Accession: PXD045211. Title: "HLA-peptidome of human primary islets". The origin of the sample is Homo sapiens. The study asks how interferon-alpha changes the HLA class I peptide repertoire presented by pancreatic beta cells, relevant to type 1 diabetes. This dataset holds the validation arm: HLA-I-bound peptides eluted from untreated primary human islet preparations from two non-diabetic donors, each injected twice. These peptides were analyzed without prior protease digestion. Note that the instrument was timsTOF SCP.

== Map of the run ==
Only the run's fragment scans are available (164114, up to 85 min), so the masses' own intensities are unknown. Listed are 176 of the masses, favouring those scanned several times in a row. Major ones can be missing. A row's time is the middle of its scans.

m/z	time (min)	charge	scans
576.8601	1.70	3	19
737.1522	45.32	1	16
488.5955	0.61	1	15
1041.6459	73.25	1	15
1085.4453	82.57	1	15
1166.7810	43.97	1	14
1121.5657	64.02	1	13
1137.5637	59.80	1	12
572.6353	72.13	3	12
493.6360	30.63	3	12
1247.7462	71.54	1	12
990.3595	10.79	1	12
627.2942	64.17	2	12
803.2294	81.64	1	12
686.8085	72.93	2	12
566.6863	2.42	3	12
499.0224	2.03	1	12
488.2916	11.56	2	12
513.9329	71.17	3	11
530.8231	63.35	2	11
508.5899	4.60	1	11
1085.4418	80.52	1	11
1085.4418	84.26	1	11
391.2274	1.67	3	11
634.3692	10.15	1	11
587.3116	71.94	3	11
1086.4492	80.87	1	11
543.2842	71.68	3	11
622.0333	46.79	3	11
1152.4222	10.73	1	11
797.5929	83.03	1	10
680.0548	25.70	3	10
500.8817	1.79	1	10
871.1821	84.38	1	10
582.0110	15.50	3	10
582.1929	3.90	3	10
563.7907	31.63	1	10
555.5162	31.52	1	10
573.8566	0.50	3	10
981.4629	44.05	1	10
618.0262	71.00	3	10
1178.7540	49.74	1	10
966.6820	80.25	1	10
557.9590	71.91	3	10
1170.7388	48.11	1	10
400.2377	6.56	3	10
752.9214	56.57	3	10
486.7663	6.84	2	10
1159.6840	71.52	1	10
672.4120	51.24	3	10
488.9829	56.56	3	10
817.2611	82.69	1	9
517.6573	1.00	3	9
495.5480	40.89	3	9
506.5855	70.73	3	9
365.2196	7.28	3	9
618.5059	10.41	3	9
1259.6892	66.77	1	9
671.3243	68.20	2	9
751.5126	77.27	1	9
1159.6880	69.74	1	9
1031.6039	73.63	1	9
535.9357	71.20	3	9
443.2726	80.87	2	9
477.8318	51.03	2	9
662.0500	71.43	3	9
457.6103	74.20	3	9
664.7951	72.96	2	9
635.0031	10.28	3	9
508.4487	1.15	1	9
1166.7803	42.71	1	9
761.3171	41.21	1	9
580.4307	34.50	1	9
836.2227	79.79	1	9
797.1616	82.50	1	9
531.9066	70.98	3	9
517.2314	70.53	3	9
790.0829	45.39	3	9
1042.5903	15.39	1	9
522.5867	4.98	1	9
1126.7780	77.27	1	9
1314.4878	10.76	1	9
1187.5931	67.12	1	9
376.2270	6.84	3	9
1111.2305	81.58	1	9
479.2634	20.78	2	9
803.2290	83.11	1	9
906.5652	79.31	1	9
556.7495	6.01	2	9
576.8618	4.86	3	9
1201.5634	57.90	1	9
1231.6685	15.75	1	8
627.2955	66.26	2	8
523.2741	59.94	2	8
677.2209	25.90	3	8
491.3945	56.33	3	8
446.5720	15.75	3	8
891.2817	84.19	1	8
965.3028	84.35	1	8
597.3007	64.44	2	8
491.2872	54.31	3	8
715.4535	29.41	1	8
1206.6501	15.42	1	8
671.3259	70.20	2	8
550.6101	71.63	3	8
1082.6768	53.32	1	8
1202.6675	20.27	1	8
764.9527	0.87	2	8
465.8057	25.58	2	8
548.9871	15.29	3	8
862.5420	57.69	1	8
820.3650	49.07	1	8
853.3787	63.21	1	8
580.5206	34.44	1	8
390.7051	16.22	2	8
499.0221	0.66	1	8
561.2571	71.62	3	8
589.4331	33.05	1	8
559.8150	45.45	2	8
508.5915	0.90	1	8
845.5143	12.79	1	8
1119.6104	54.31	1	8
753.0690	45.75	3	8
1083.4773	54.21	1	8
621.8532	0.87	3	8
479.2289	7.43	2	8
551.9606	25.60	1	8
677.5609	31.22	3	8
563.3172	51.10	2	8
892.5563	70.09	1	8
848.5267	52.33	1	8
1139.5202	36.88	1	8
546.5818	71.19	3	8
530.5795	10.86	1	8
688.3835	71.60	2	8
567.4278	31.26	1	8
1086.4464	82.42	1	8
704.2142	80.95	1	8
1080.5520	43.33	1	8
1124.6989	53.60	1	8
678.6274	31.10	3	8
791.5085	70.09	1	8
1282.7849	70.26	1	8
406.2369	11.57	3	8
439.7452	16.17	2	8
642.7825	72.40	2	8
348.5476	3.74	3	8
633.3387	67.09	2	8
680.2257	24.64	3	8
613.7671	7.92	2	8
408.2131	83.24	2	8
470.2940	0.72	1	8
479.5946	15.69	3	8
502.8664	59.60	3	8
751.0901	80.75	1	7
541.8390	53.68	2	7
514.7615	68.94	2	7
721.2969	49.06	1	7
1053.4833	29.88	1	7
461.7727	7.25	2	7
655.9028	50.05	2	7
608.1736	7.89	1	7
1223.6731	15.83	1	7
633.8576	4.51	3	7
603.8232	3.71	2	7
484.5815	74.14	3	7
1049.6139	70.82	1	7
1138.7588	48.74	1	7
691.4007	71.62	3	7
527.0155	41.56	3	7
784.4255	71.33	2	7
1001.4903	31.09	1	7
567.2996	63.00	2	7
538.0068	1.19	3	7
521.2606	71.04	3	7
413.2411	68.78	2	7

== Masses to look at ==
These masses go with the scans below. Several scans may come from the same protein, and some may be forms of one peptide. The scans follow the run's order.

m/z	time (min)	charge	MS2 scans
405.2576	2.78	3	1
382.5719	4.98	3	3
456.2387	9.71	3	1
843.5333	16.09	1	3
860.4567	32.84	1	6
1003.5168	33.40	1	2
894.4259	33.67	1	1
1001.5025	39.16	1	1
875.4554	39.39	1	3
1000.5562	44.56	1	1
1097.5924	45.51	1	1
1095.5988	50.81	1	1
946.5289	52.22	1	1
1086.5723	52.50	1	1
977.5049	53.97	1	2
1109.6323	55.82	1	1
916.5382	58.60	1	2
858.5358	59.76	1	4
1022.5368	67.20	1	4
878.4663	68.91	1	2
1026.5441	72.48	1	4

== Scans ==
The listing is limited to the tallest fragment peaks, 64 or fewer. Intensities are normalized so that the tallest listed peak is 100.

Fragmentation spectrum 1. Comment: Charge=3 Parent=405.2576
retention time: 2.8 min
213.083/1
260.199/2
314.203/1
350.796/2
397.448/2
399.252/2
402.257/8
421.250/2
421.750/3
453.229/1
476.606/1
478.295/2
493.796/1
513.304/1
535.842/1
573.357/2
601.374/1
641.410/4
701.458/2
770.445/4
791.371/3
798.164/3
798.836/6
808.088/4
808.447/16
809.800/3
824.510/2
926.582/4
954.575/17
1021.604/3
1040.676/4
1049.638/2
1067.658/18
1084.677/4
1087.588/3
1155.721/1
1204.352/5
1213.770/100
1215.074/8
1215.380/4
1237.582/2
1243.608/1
Assignments: 260.199 y2, 573.357 y5, 701.458 y6, 513.304 b4, 641.410 b5, 770.445 b6, 421.250 b7^2+, 954.575 b8, 1067.658 b9, 1049.638 b9-H2O, 926.582 a8, 399.252 precursor-H2O^3+, 1213.770 precursor
Peptide call: RVKEKEAILK (99%)
Source protein: Septin-10 (SEPTIN10, Q9P0V9)

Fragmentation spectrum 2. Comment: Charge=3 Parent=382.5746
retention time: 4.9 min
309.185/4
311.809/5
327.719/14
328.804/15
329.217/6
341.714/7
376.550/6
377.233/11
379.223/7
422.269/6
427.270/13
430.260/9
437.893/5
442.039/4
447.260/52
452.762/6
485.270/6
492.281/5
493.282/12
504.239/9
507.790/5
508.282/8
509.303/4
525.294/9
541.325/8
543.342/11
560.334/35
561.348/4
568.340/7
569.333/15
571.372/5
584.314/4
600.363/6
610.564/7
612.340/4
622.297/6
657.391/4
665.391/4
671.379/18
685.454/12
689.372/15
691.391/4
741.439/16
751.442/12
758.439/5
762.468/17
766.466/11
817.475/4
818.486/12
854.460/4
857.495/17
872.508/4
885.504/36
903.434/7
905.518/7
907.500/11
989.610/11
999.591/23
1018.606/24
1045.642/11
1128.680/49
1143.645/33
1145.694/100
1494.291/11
Assignments: 447.260 y4, 560.334 y5, 689.372 y6, 817.475 y7, 452.762 y8^2+, 509.303 y9^2+, 329.217 b3, 999.591 b9, 671.379 y6-H2O, 568.340 b5-H2O, 569.333 b5-NH3, 341.714 b6-NH3^2+, 377.233 b7-NH3^2+, 427.270 b8-H2O^2+, 376.550 precursor-H2O^3+, 1145.694 precursor
Peptide call: KLSKEIATQK (99%)
Source protein: Utrophin (UTRN, P46939)

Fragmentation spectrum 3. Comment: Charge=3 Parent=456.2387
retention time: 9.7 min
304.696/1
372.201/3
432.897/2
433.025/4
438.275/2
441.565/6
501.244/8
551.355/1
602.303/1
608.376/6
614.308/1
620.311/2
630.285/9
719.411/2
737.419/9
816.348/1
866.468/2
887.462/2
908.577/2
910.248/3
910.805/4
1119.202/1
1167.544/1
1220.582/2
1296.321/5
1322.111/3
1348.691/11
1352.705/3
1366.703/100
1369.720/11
Assignments: 438.275 y3, 551.355 y4, 608.376 y5, 304.696 y5^2+, 737.419 y6, 866.468 y7, 372.201 b3, 501.244 b4, 630.285 b5, 816.348 b7, 1220.582 b10, 719.411 y6-H2O, 1366.703 precursor
Peptide call: RNTEEEGLKYK (99%)
Source protein: Bcl-2-associated transcription factor 1 (BCLAF1, Q9NYF8)

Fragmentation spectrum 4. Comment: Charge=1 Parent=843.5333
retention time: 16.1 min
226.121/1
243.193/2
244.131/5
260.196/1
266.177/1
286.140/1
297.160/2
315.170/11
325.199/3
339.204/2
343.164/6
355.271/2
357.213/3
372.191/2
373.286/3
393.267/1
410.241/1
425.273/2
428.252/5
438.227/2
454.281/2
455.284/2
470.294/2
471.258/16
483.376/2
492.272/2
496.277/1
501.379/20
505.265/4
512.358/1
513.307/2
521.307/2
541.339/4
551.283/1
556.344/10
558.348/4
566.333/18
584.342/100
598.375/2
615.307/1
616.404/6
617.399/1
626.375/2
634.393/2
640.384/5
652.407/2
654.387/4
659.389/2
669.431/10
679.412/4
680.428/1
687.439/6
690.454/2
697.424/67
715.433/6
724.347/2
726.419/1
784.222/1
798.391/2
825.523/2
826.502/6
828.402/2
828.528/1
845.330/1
Assignments: 260.196 y2, 373.286 y3, 501.379 y4, 616.404 y5, 687.439 y6, 343.164 b4, 471.258 b5, 584.342 b6, 697.424 b7, 355.271 y3-H2O, 669.431 y6-H2O, 566.333 b6-H2O, 679.412 b7-H2O, 315.170 a4, 556.344 a6, 825.523 precursor-H2O, 826.502 precursor-NH3, 244.131 DK internal, 286.140 VAD internal, 357.213 DKI internal, 428.252 ADKI internal, 470.294 DKIL internal, 617.399 y5 13C
Peptide call: GVADKILK (99%)
Source protein: N-myc-interactor (NMI, Q13287)

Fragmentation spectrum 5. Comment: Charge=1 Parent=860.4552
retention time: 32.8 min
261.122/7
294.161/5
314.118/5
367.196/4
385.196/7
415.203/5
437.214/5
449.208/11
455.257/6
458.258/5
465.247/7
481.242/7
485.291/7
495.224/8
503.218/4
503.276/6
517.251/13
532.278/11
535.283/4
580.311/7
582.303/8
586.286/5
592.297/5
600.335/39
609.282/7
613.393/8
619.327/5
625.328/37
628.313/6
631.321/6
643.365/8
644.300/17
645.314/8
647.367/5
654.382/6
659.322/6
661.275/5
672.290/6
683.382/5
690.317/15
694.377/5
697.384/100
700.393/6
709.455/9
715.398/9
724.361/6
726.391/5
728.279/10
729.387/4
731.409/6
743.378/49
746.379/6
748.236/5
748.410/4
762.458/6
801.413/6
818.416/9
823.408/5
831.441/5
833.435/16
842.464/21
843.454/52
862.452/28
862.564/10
Assignments: 503.276 y5, 600.335 y6, 697.384 y7, 261.122 b2, 415.203 b4, 644.300 b6, 743.378 b7, 582.303 y6-H2O, 481.242 PPGTQ internal, 580.311 PPGTQV internal, 645.314 b6 13C
Peptide call: YPPGTQVV (99%)
Source protein: Pleckstrin homology domain-containing family B member 2 (PLEKHB2, Q96CS7)

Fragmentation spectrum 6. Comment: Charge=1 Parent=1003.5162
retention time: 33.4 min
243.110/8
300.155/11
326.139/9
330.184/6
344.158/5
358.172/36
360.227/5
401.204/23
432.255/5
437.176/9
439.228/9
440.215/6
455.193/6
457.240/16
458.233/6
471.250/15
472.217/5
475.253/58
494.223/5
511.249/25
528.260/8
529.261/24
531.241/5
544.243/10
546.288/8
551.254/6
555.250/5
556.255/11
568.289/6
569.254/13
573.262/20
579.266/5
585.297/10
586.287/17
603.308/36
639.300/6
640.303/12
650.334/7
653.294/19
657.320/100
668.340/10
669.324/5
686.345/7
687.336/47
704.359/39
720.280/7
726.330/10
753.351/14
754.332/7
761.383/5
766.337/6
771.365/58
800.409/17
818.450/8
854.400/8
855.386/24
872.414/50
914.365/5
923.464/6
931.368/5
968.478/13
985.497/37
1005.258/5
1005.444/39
Assignments: 475.253 y4, 603.308 y5, 704.359 y6, 300.155 b3, 401.204 b4, 529.261 b5, 657.320 b6, 771.365 b7, 872.414 b8, 457.240 y4-H2O, 585.297 y5-H2O, 586.287 y5-NH3, 686.345 y6-H2O, 687.336 y6-NH3, 800.409 y7-NH3, 511.249 b5-H2O, 640.303 b6-NH3, 753.351 b7-H2O, 754.332 b7-NH3, 854.400 b8-H2O, 855.386 b8-NH3, 985.497 precursor-H2O, 243.110 QN internal, 344.158 QNT internal, 358.172 TQQ internal, 471.250 ITQQ internal, 472.217 TQQN internal
Peptide call: DAITQQNTI (99%)
Source protein: PRKC apoptosis WT1 regulator protein (PAWR, Q96IZ0)

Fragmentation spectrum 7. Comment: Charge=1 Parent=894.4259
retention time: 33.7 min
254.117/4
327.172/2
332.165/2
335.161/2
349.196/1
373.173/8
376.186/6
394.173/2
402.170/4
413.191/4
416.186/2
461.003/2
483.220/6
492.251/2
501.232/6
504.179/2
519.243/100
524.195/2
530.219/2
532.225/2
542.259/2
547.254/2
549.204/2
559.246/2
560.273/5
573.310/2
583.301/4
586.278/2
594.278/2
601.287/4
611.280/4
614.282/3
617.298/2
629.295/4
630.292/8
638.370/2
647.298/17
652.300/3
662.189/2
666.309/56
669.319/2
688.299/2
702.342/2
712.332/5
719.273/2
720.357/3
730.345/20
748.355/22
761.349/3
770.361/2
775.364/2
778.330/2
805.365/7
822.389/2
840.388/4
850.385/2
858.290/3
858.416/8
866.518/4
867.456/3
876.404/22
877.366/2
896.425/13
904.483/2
Assignments: 335.161 y4, 519.243 y6, 666.309 y7, 376.186 b3, 560.273 b5, 647.298 b6, 748.355 b7, 805.365 b8, 501.232 y6-H2O, 542.259 b5-H2O, 629.295 b6-H2O, 730.345 b7-H2O, 720.357 a7, 876.404 precursor-H2O, 332.165 FPS internal, 373.173 PSST internal
Peptide call: VEFPSSTGA (99%)
Source protein: Zinc finger protein 516 (ZNF516, Q92618)

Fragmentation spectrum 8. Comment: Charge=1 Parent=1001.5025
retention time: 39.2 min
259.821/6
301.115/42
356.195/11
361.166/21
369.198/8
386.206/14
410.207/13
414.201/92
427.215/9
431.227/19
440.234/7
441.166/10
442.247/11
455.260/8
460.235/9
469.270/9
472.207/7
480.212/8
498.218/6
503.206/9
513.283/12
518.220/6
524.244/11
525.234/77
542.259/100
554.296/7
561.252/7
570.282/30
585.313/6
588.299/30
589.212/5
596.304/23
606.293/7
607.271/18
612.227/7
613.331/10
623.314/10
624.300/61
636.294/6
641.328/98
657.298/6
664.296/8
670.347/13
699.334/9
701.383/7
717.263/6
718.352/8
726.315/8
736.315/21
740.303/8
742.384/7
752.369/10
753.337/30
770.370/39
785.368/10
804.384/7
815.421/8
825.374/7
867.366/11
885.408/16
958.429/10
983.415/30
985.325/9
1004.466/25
Assignments: 361.166 y3, 460.235 y4, 588.299 y5, 701.383 y6, 815.421 y7, 301.115 b3, 414.201 b4, 542.259 b5, 641.328 b6, 770.370 b7, 570.282 y5-H2O, 524.244 b5-H2O, 525.234 b5-NH3, 623.314 b6-H2O, 624.300 b6-NH3, 752.369 b7-H2O, 753.337 b7-NH3, 386.206 a4, 613.331 a6, 742.384 a7, 356.195 NLQ internal, 455.260 NLQV internal
Peptide call: DANLQVENV (99%)
Source protein: Utrophin (UTRN, P46939)

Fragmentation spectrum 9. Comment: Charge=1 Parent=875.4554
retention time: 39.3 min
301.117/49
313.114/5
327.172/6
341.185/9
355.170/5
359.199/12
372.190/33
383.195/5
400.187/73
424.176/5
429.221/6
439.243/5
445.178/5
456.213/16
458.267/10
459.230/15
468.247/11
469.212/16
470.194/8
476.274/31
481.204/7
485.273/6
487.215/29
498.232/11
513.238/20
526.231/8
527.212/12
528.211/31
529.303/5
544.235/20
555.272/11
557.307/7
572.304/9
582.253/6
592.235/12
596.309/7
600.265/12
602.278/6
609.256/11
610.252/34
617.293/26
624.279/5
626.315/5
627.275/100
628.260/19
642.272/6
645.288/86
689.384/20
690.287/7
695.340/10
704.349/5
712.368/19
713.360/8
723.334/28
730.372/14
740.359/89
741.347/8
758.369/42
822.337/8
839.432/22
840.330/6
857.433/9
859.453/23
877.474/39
Assignments: 476.274 y5, 689.384 y7, 301.117 b3, 400.187 b4, 487.215 b5, 544.235 b6, 645.288 b7, 758.369 b8, 458.267 y5-H2O, 469.212 b5-H2O, 470.194 b5-NH3, 526.231 b6-H2O, 527.212 b6-NH3, 627.275 b7-H2O, 628.260 b7-NH3, 740.359 b8-H2O, 741.347 b8-NH3, 372.190 a4, 617.293 a7, 730.372 a8, 857.433 precursor-H2O, 359.199 SGTL internal
Peptide call: DANVSGTLV (99%)
Source protein: PRKC apoptosis WT1 regulator protein (PAWR, Q96IZ0)

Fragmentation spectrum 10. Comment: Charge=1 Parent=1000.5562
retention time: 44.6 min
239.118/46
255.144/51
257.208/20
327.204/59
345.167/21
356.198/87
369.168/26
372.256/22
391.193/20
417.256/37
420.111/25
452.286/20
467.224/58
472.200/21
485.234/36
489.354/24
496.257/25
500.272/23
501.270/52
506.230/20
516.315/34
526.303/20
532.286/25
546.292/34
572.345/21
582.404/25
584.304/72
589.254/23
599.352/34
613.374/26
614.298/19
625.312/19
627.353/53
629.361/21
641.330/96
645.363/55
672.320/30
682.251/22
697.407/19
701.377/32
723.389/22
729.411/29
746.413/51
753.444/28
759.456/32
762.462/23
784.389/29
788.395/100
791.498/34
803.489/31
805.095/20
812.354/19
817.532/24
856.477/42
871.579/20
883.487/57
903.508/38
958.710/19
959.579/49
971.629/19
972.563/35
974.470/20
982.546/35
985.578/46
Assignments: 255.144 y2, 356.198 y3, 485.234 y4, 584.304 y5, 641.330 y6, 788.395 y7, 417.256 b4, 516.315 b5, 645.363 b6, 746.413 b7, 883.487 b8, 467.224 y4-H2O, 627.353 b6-H2O, 982.546 precursor-H2O
Peptide call: VLFGVETHV (99%)
Source protein: Isochorismatase domain-containing protein 1 (ISOC1, Q96CN7)

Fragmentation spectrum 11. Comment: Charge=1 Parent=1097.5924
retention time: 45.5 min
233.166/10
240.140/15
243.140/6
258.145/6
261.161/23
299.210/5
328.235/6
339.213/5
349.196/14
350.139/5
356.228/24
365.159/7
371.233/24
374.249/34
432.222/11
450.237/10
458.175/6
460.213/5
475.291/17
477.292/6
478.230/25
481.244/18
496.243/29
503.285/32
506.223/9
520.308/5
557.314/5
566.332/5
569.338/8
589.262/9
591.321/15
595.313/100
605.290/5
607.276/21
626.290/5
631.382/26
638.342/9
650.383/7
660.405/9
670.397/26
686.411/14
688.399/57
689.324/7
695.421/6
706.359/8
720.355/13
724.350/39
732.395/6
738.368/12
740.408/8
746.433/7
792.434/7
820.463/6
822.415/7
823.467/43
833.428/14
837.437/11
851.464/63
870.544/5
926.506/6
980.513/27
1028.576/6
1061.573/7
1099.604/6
Assignments: 595.313 y5, 724.350 y6, 837.437 y7, 261.161 b2, 374.249 b3, 503.285 b4, 631.382 b5, 688.399 b6, 851.464 b7, 980.513 b8, 670.397 b6-H2O, 233.166 a2, 475.291 a4, 660.405 a6, 823.467 a7, 258.145 EK internal, 350.139 GYE internal, 371.233 LEK internal, 478.230 EKGY internal
Peptide call: FLLEKGYEV (99%)
Source protein: GDP-mannose 4,6 dehydratase (GMDS, O60547)

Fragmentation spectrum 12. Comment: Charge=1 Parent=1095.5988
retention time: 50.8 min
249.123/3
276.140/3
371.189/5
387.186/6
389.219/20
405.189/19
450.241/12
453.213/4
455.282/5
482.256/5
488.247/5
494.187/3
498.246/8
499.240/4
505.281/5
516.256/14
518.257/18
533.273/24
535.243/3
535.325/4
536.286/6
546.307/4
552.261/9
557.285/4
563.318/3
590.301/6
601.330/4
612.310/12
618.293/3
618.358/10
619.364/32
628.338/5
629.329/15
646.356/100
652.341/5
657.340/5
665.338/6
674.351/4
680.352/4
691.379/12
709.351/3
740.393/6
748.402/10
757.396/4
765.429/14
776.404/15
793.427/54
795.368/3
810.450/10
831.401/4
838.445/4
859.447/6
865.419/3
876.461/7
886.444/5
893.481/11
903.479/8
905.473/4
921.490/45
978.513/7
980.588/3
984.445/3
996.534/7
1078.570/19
Assignments: 450.241 y4, 563.318 y5, 691.379 y6, 838.445 y7, 533.273 b4, 646.356 b5, 793.427 b6, 921.490 b7, 978.513 b8, 674.351 y6-NH3, 516.256 b4-NH3, 628.338 b5-H2O, 629.329 b5-NH3, 776.404 b6-NH3, 903.479 b7-H2O, 505.281 a4, 618.358 a5, 765.429 a6, 893.481 a7, 1078.570 precursor-NH3, 276.140 FQ internal, 389.219 FQL internal, 518.257 EFQL internal, 536.286 FQLF internal
Peptide call: KEFQLFQGV (99%)
Source protein: tRNA (cytidine(32)/guanosine(34)-2'-O)-methyltransferase (FTSJ1, Q9UET6)

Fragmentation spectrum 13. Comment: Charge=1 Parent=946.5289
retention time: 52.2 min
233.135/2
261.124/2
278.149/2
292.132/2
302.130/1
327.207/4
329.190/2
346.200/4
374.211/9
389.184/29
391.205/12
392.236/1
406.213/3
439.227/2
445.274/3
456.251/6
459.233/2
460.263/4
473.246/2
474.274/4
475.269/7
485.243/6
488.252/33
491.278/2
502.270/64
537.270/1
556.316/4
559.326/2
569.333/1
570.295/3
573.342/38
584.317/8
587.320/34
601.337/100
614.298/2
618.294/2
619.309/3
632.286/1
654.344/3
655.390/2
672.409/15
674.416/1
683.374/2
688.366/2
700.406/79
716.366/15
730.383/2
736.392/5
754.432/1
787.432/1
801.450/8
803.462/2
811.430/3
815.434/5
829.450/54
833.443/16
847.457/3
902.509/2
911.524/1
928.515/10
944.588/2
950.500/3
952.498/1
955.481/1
Assignments: 346.200 y3, 445.274 y4, 736.392 y6, 833.443 y7, 374.211 b3, 502.270 b4, 601.337 b5, 700.406 b6, 829.450 b7, 815.434 y7-H2O, 485.243 b4-NH3, 584.317 b5-NH3, 683.374 b6-NH3, 811.430 b7-H2O, 474.274 a4, 573.342 a5, 672.409 a6, 801.450 a7, 928.515 precursor-H2O, 261.124 PY internal, 292.132 YQ internal, 327.207 QVV internal, 389.184 PYQ internal, 391.205 YQV internal, 456.251 QVVE internal, 488.252 PYQV internal, 587.320 PYQVV internal, 716.366 PYQVVE internal
Peptide call: LPYQVVEV (99%)
Source protein: Prostaglandin E synthase 2 (PTGES2, Q9H7Z7)

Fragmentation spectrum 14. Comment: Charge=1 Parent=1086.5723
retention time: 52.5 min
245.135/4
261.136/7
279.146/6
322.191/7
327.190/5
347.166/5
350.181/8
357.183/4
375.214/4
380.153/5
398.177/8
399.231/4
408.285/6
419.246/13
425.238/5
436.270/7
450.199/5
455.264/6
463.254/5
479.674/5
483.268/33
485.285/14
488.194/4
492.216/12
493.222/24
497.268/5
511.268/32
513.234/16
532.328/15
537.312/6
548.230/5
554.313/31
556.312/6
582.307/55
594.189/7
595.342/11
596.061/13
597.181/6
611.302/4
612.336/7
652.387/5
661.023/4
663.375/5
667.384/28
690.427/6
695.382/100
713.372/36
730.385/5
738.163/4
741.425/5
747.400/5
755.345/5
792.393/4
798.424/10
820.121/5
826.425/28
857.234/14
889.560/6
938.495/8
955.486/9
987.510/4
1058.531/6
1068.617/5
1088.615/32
Assignments: 261.136 y2, 713.372 y6, 511.268 b4, 582.307 b5, 695.382 b6, 826.425 b7, 955.486 b8, 483.268 a4, 554.313 a5, 322.191 LHA internal, 419.246 PLHA internal, 532.328 PLHAI internal, 663.375 PLHAIM internal
Peptide call: YPLHAIMEI (99%)
Source protein: Wolframin (WFS1, O76024)

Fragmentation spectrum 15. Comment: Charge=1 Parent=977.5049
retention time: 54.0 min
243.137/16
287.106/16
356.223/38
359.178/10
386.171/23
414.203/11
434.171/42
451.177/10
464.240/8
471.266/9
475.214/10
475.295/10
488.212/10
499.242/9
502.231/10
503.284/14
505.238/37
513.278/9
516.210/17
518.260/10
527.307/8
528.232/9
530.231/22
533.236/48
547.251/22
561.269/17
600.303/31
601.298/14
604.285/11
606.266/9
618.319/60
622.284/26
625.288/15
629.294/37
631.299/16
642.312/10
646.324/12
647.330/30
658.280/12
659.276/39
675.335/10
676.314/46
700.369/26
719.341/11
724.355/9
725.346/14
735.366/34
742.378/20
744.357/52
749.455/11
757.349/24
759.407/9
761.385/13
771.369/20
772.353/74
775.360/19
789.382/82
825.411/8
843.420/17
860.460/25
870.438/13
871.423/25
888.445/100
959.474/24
Assignments: 475.214 y5, 622.284 y6, 735.366 y7, 243.137 b2, 356.223 b3, 503.284 b4, 618.319 b5, 675.335 b6, 789.382 b7, 888.445 b8, 604.285 y6-H2O, 600.303 b5-H2O, 771.369 b7-H2O, 772.353 b7-NH3, 870.438 b8-H2O, 871.423 b8-NH3, 475.295 a4, 761.385 a7, 860.460 a8, 959.474 precursor-H2O, 386.171 DGNV internal, 434.171 FDGN internal, 601.298 b5-H2O 13C
Peptide call: LEIFDGNVA (99%)
Source protein: Utrophin (UTRN, P46939)

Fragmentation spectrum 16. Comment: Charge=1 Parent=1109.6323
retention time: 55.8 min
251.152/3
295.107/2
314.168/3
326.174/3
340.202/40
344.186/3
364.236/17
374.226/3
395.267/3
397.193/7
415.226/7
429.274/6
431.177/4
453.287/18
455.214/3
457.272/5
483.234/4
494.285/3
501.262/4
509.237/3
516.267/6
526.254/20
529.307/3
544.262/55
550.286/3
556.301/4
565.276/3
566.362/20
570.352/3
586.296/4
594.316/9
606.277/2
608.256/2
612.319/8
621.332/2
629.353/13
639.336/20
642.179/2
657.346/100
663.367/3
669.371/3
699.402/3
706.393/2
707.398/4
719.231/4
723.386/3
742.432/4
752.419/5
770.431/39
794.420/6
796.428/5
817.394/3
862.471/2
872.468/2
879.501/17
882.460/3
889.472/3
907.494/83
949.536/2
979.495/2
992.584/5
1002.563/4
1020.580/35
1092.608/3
Assignments: 340.202 y3, 453.287 y4, 566.362 y5, 796.428 y7, 314.168 b3, 415.226 b4, 544.262 b5, 657.346 b6, 770.431 b7, 907.494 b8, 1020.580 b9, 526.254 b5-H2O, 639.336 b6-H2O, 752.419 b7-H2O, 889.472 b8-H2O, 1002.563 b9-H2O, 516.267 a5, 629.353 a6, 742.432 a7, 879.501 a8, 992.584 a9, 1092.608 precursor-NH3, 251.152 IH internal, 326.174 EIT-H2O internal, 344.186 EIT internal, 364.236 LIH internal, 457.272 ITEL internal
Peptide call: AEITELIHIA (99%)
Source protein: All trans-polyprenyl-diphosphate synthase PDSS2 (PDSS2, Q86YH6)

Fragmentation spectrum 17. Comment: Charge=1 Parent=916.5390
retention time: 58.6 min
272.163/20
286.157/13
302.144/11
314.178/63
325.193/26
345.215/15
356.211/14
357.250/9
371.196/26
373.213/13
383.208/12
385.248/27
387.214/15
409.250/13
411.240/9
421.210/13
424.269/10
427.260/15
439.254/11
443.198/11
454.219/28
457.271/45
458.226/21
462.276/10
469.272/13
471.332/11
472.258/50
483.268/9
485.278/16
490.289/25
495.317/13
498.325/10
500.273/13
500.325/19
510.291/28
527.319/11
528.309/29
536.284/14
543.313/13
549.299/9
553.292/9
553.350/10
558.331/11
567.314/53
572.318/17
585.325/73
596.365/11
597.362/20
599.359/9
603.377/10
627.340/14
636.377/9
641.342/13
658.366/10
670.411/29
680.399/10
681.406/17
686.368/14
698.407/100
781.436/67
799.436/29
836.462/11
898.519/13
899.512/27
Assignments: 490.289 y5, 603.377 y6, 314.178 b3, 427.260 b4, 528.309 b5, 585.325 b6, 698.407 b7, 799.436 b8, 409.250 b4-H2O, 510.291 b5-H2O, 567.314 b6-H2O, 680.399 b7-H2O, 781.436 b8-H2O, 670.411 a7, 898.519 precursor-H2O, 899.512 precursor-NH3, 272.163 LTG internal, 373.213 TGLT internal, 385.248 ILTG internal, 457.271 EILT internal
Peptide call: AEILTGLTV (99%)
Source protein: Ribokinase (RBKS, Q9H477)

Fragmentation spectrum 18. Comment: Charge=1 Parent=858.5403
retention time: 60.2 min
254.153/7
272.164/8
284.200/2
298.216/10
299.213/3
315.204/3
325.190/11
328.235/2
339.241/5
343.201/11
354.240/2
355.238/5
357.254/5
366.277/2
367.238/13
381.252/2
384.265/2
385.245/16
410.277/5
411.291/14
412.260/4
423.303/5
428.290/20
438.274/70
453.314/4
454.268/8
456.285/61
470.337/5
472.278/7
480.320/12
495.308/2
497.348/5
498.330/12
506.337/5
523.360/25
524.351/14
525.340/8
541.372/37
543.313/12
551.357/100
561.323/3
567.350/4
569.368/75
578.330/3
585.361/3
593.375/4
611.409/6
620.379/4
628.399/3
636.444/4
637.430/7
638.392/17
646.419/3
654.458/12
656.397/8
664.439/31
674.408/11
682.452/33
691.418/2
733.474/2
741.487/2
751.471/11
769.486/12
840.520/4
Assignments: 561.323 y6, 674.408 y7, 298.216 b3, 355.238 b4, 456.285 b5, 569.368 b6, 682.452 b7, 769.486 b8, 272.164 y3-H2O, 385.245 y4-H2O, 543.313 y6-H2O, 656.397 y7-H2O, 438.274 b5-H2O, 551.357 b6-H2O, 664.439 b7-H2O, 751.471 b8-H2O, 428.290 a5, 541.372 a6, 654.458 a7, 741.487 a8, 840.520 precursor-H2O, 284.200 LLG internal
Peptide call: ALLGTIISA (99%)
Source protein: E3 ubiquitin-protein ligase AMFR (AMFR, Q9UKV5)

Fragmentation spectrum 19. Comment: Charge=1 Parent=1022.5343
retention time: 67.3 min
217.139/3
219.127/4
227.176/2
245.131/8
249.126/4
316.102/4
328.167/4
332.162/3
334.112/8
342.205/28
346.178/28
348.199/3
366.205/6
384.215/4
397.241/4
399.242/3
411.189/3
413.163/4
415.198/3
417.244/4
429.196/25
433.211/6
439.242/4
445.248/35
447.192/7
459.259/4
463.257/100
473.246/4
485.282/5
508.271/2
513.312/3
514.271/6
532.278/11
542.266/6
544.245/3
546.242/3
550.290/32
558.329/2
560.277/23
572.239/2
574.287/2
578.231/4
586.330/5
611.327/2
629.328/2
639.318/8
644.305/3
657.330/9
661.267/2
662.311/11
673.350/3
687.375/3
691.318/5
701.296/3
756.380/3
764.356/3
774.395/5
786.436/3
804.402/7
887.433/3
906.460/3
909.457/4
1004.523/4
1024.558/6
Assignments: 366.205 y3, 463.257 y4, 550.290 y5, 227.176 b2, 342.205 b3, 473.246 b4, 560.277 b5, 657.330 b6, 804.402 b7, 348.199 y3-H2O, 445.248 y4-H2O, 532.278 y5-H2O, 542.266 b5-H2O, 639.318 b6-H2O, 887.433 b8-H2O, 629.328 a6, 1004.523 precursor-H2O, 217.139 PF-CO internal, 245.131 PF internal, 249.126 FT internal, 316.102 DMS-H2O internal, 328.167 PFT-H2O internal, 332.162 SPF internal, 334.112 DMS internal, 346.178 PFT internal, 433.211 SPFT internal, 447.192 LDMS internal
Peptide call: ILDMSPFTV (99%)
Source protein: H(+)/Cl(-) exchange transporter 3 (CLCN3, P51790)

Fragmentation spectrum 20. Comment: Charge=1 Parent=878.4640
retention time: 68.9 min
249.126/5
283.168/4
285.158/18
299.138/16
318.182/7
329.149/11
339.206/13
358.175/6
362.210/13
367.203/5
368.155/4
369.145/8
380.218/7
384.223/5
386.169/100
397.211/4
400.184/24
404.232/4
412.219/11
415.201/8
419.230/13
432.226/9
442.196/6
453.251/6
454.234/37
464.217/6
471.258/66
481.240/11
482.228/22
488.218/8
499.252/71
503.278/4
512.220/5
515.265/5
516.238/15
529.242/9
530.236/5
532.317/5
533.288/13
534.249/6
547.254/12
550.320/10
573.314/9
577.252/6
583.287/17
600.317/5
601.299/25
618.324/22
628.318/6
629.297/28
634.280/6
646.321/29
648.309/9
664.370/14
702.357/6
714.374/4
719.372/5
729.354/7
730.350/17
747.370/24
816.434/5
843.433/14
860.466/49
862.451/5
Assignments: 380.218 y3, 550.320 y5, 664.370 y6, 329.149 b3, 386.169 b4, 499.252 b5, 646.321 b6, 747.370 b7, 362.210 y3-H2O, 532.317 y5-H2O, 368.155 b4-H2O, 369.145 b4-NH3, 481.240 b5-H2O, 482.228 b5-NH3, 628.318 b6-H2O, 629.297 b6-NH3, 729.354 b7-H2O, 730.350 b7-NH3, 358.175 a4, 471.258 a5, 618.324 a6, 719.372 a7, 860.466 precursor-H2O, 249.126 FT internal, 285.158 NGL internal, 318.182 GLF internal, 384.223 VNGL internal, 419.230 GLFT internal, 432.226 NGLF internal
Peptide call: DVNGLFTL (99%)
Source protein: Ras suppressor protein 1 (RSU1, Q15404)

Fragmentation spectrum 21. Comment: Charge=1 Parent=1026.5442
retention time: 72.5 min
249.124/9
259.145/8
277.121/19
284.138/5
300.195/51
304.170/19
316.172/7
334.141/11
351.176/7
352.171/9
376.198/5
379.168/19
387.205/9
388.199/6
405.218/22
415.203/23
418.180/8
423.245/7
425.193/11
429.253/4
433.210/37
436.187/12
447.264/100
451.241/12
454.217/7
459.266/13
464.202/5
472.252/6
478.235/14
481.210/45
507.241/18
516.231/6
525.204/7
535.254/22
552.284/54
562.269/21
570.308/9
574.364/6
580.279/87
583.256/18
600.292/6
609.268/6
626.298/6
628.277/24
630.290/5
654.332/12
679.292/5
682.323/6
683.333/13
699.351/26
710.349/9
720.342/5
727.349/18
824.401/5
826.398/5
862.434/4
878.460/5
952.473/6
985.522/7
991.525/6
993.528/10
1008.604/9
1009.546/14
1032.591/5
Assignments: 300.195 y3, 447.264 y4, 277.121 b2, 481.210 b4, 580.279 b5, 727.349 b6, 824.401 b7, 429.253 y4-H2O, 562.269 b5-H2O, 249.124 a2, 552.284 a5, 699.351 a6, 304.170 FGV internal, 316.172 FPA internal, 334.141 EFG internal, 433.210 EFGV internal, 451.241 FGVF internal
Peptide call: FEFGVFPAI (99%)
Source protein: Ubiquitin-conjugating enzyme E2 G2 (UBE2G2, P60604)

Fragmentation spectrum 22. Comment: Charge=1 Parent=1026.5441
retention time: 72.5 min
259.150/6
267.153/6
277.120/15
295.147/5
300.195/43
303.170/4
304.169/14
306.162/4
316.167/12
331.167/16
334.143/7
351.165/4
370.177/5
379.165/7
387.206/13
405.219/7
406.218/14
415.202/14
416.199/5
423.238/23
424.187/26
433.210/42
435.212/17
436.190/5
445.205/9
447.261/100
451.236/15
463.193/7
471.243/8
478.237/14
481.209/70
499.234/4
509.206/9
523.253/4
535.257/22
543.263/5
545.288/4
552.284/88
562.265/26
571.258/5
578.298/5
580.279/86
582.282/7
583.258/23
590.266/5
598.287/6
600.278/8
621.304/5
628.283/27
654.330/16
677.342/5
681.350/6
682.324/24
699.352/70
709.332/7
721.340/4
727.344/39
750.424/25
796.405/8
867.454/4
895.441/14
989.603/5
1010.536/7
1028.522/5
Same precursor as scan 21 and at about the same time. Recurring here: scan 21's b2, b4, b5, b6, y3 and y4.
Assignments: 300.195 y3, 447.261 y4, 750.424 y7, 277.120 b2, 424.187 b3, 481.209 b4, 580.279 b5, 727.344 b6, 895.441 b8, 463.193 b4-H2O, 562.265 b5-H2O, 709.332 b6-H2O, 552.284 a5, 699.352 a6, 867.454 a8, 304.169 FGV internal, 316.167 FPA internal, 334.143 EFG internal, 433.210 EFGV internal, 451.236 FGVF internal
Peptide call: FEFGVFPAI (99%)
Source protein: Ubiquitin-conjugating enzyme E2 G2 (UBE2G2, P60604)

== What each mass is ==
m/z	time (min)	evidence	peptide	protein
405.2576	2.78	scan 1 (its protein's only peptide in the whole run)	RVKEKEAILK	SEPTIN10 (rests on one peptide)
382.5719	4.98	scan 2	KLSKEIATQK	UTRN
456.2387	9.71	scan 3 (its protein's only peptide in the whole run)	RNTEEEGLKYK	BCLAF1 (rests on one peptide)
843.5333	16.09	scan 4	GVADKILK	NMI
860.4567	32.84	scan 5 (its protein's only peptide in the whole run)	YPPGTQVV	PLEKHB2 (rests on one peptide)
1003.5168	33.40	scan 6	DAITQQNTI	PAWR
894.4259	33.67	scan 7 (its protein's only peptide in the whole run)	VEFPSSTGA	ZNF516 (rests on one peptide)
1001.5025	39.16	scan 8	DANLQVENV	UTRN
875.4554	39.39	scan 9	DANVSGTLV	PAWR
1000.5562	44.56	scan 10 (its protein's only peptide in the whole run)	VLFGVETHV	ISOC1 (rests on one peptide)
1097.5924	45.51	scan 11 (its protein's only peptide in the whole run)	FLLEKGYEV	GMDS (rests on one peptide)
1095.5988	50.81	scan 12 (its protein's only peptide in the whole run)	KEFQLFQGV	FTSJ1 (rests on one peptide)
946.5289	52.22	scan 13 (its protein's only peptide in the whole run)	LPYQVVEV	PTGES2 (rests on one peptide)
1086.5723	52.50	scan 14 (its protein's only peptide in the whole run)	YPLHAIMEI	WFS1 (rests on one peptide)
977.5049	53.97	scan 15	LEIFDGNVA	UTRN
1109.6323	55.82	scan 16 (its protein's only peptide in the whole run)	AEITELIHIA	PDSS2 (rests on one peptide)
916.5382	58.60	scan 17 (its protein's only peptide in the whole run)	AEILTGLTV	RBKS (rests on one peptide)
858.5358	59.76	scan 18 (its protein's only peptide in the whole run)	ALLGTIISA	AMFR (rests on one peptide)
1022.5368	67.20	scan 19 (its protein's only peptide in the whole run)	ILDMSPFTV	CLCN3 (rests on one peptide)
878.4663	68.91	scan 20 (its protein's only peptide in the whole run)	DVNGLFTL	RSU1 (rests on one peptide)
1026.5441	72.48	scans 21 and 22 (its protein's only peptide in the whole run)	FEFGVFPAI	UBE2G2 (rests on one peptide)

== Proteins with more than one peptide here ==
- Scans 2, 8 and 15: 3 peptides of Utrophin (UTRN, P46939). These scans cover residues 1108-1117, 1654-1662 and 1699-1707 of its 3433 residues.
- Scans 6 and 9: 2 peptides of PRKC apoptosis WT1 regulator protein (PAWR, Q96IZ0). These scans cover residues 191-199 and 255-263 of its 340 residues.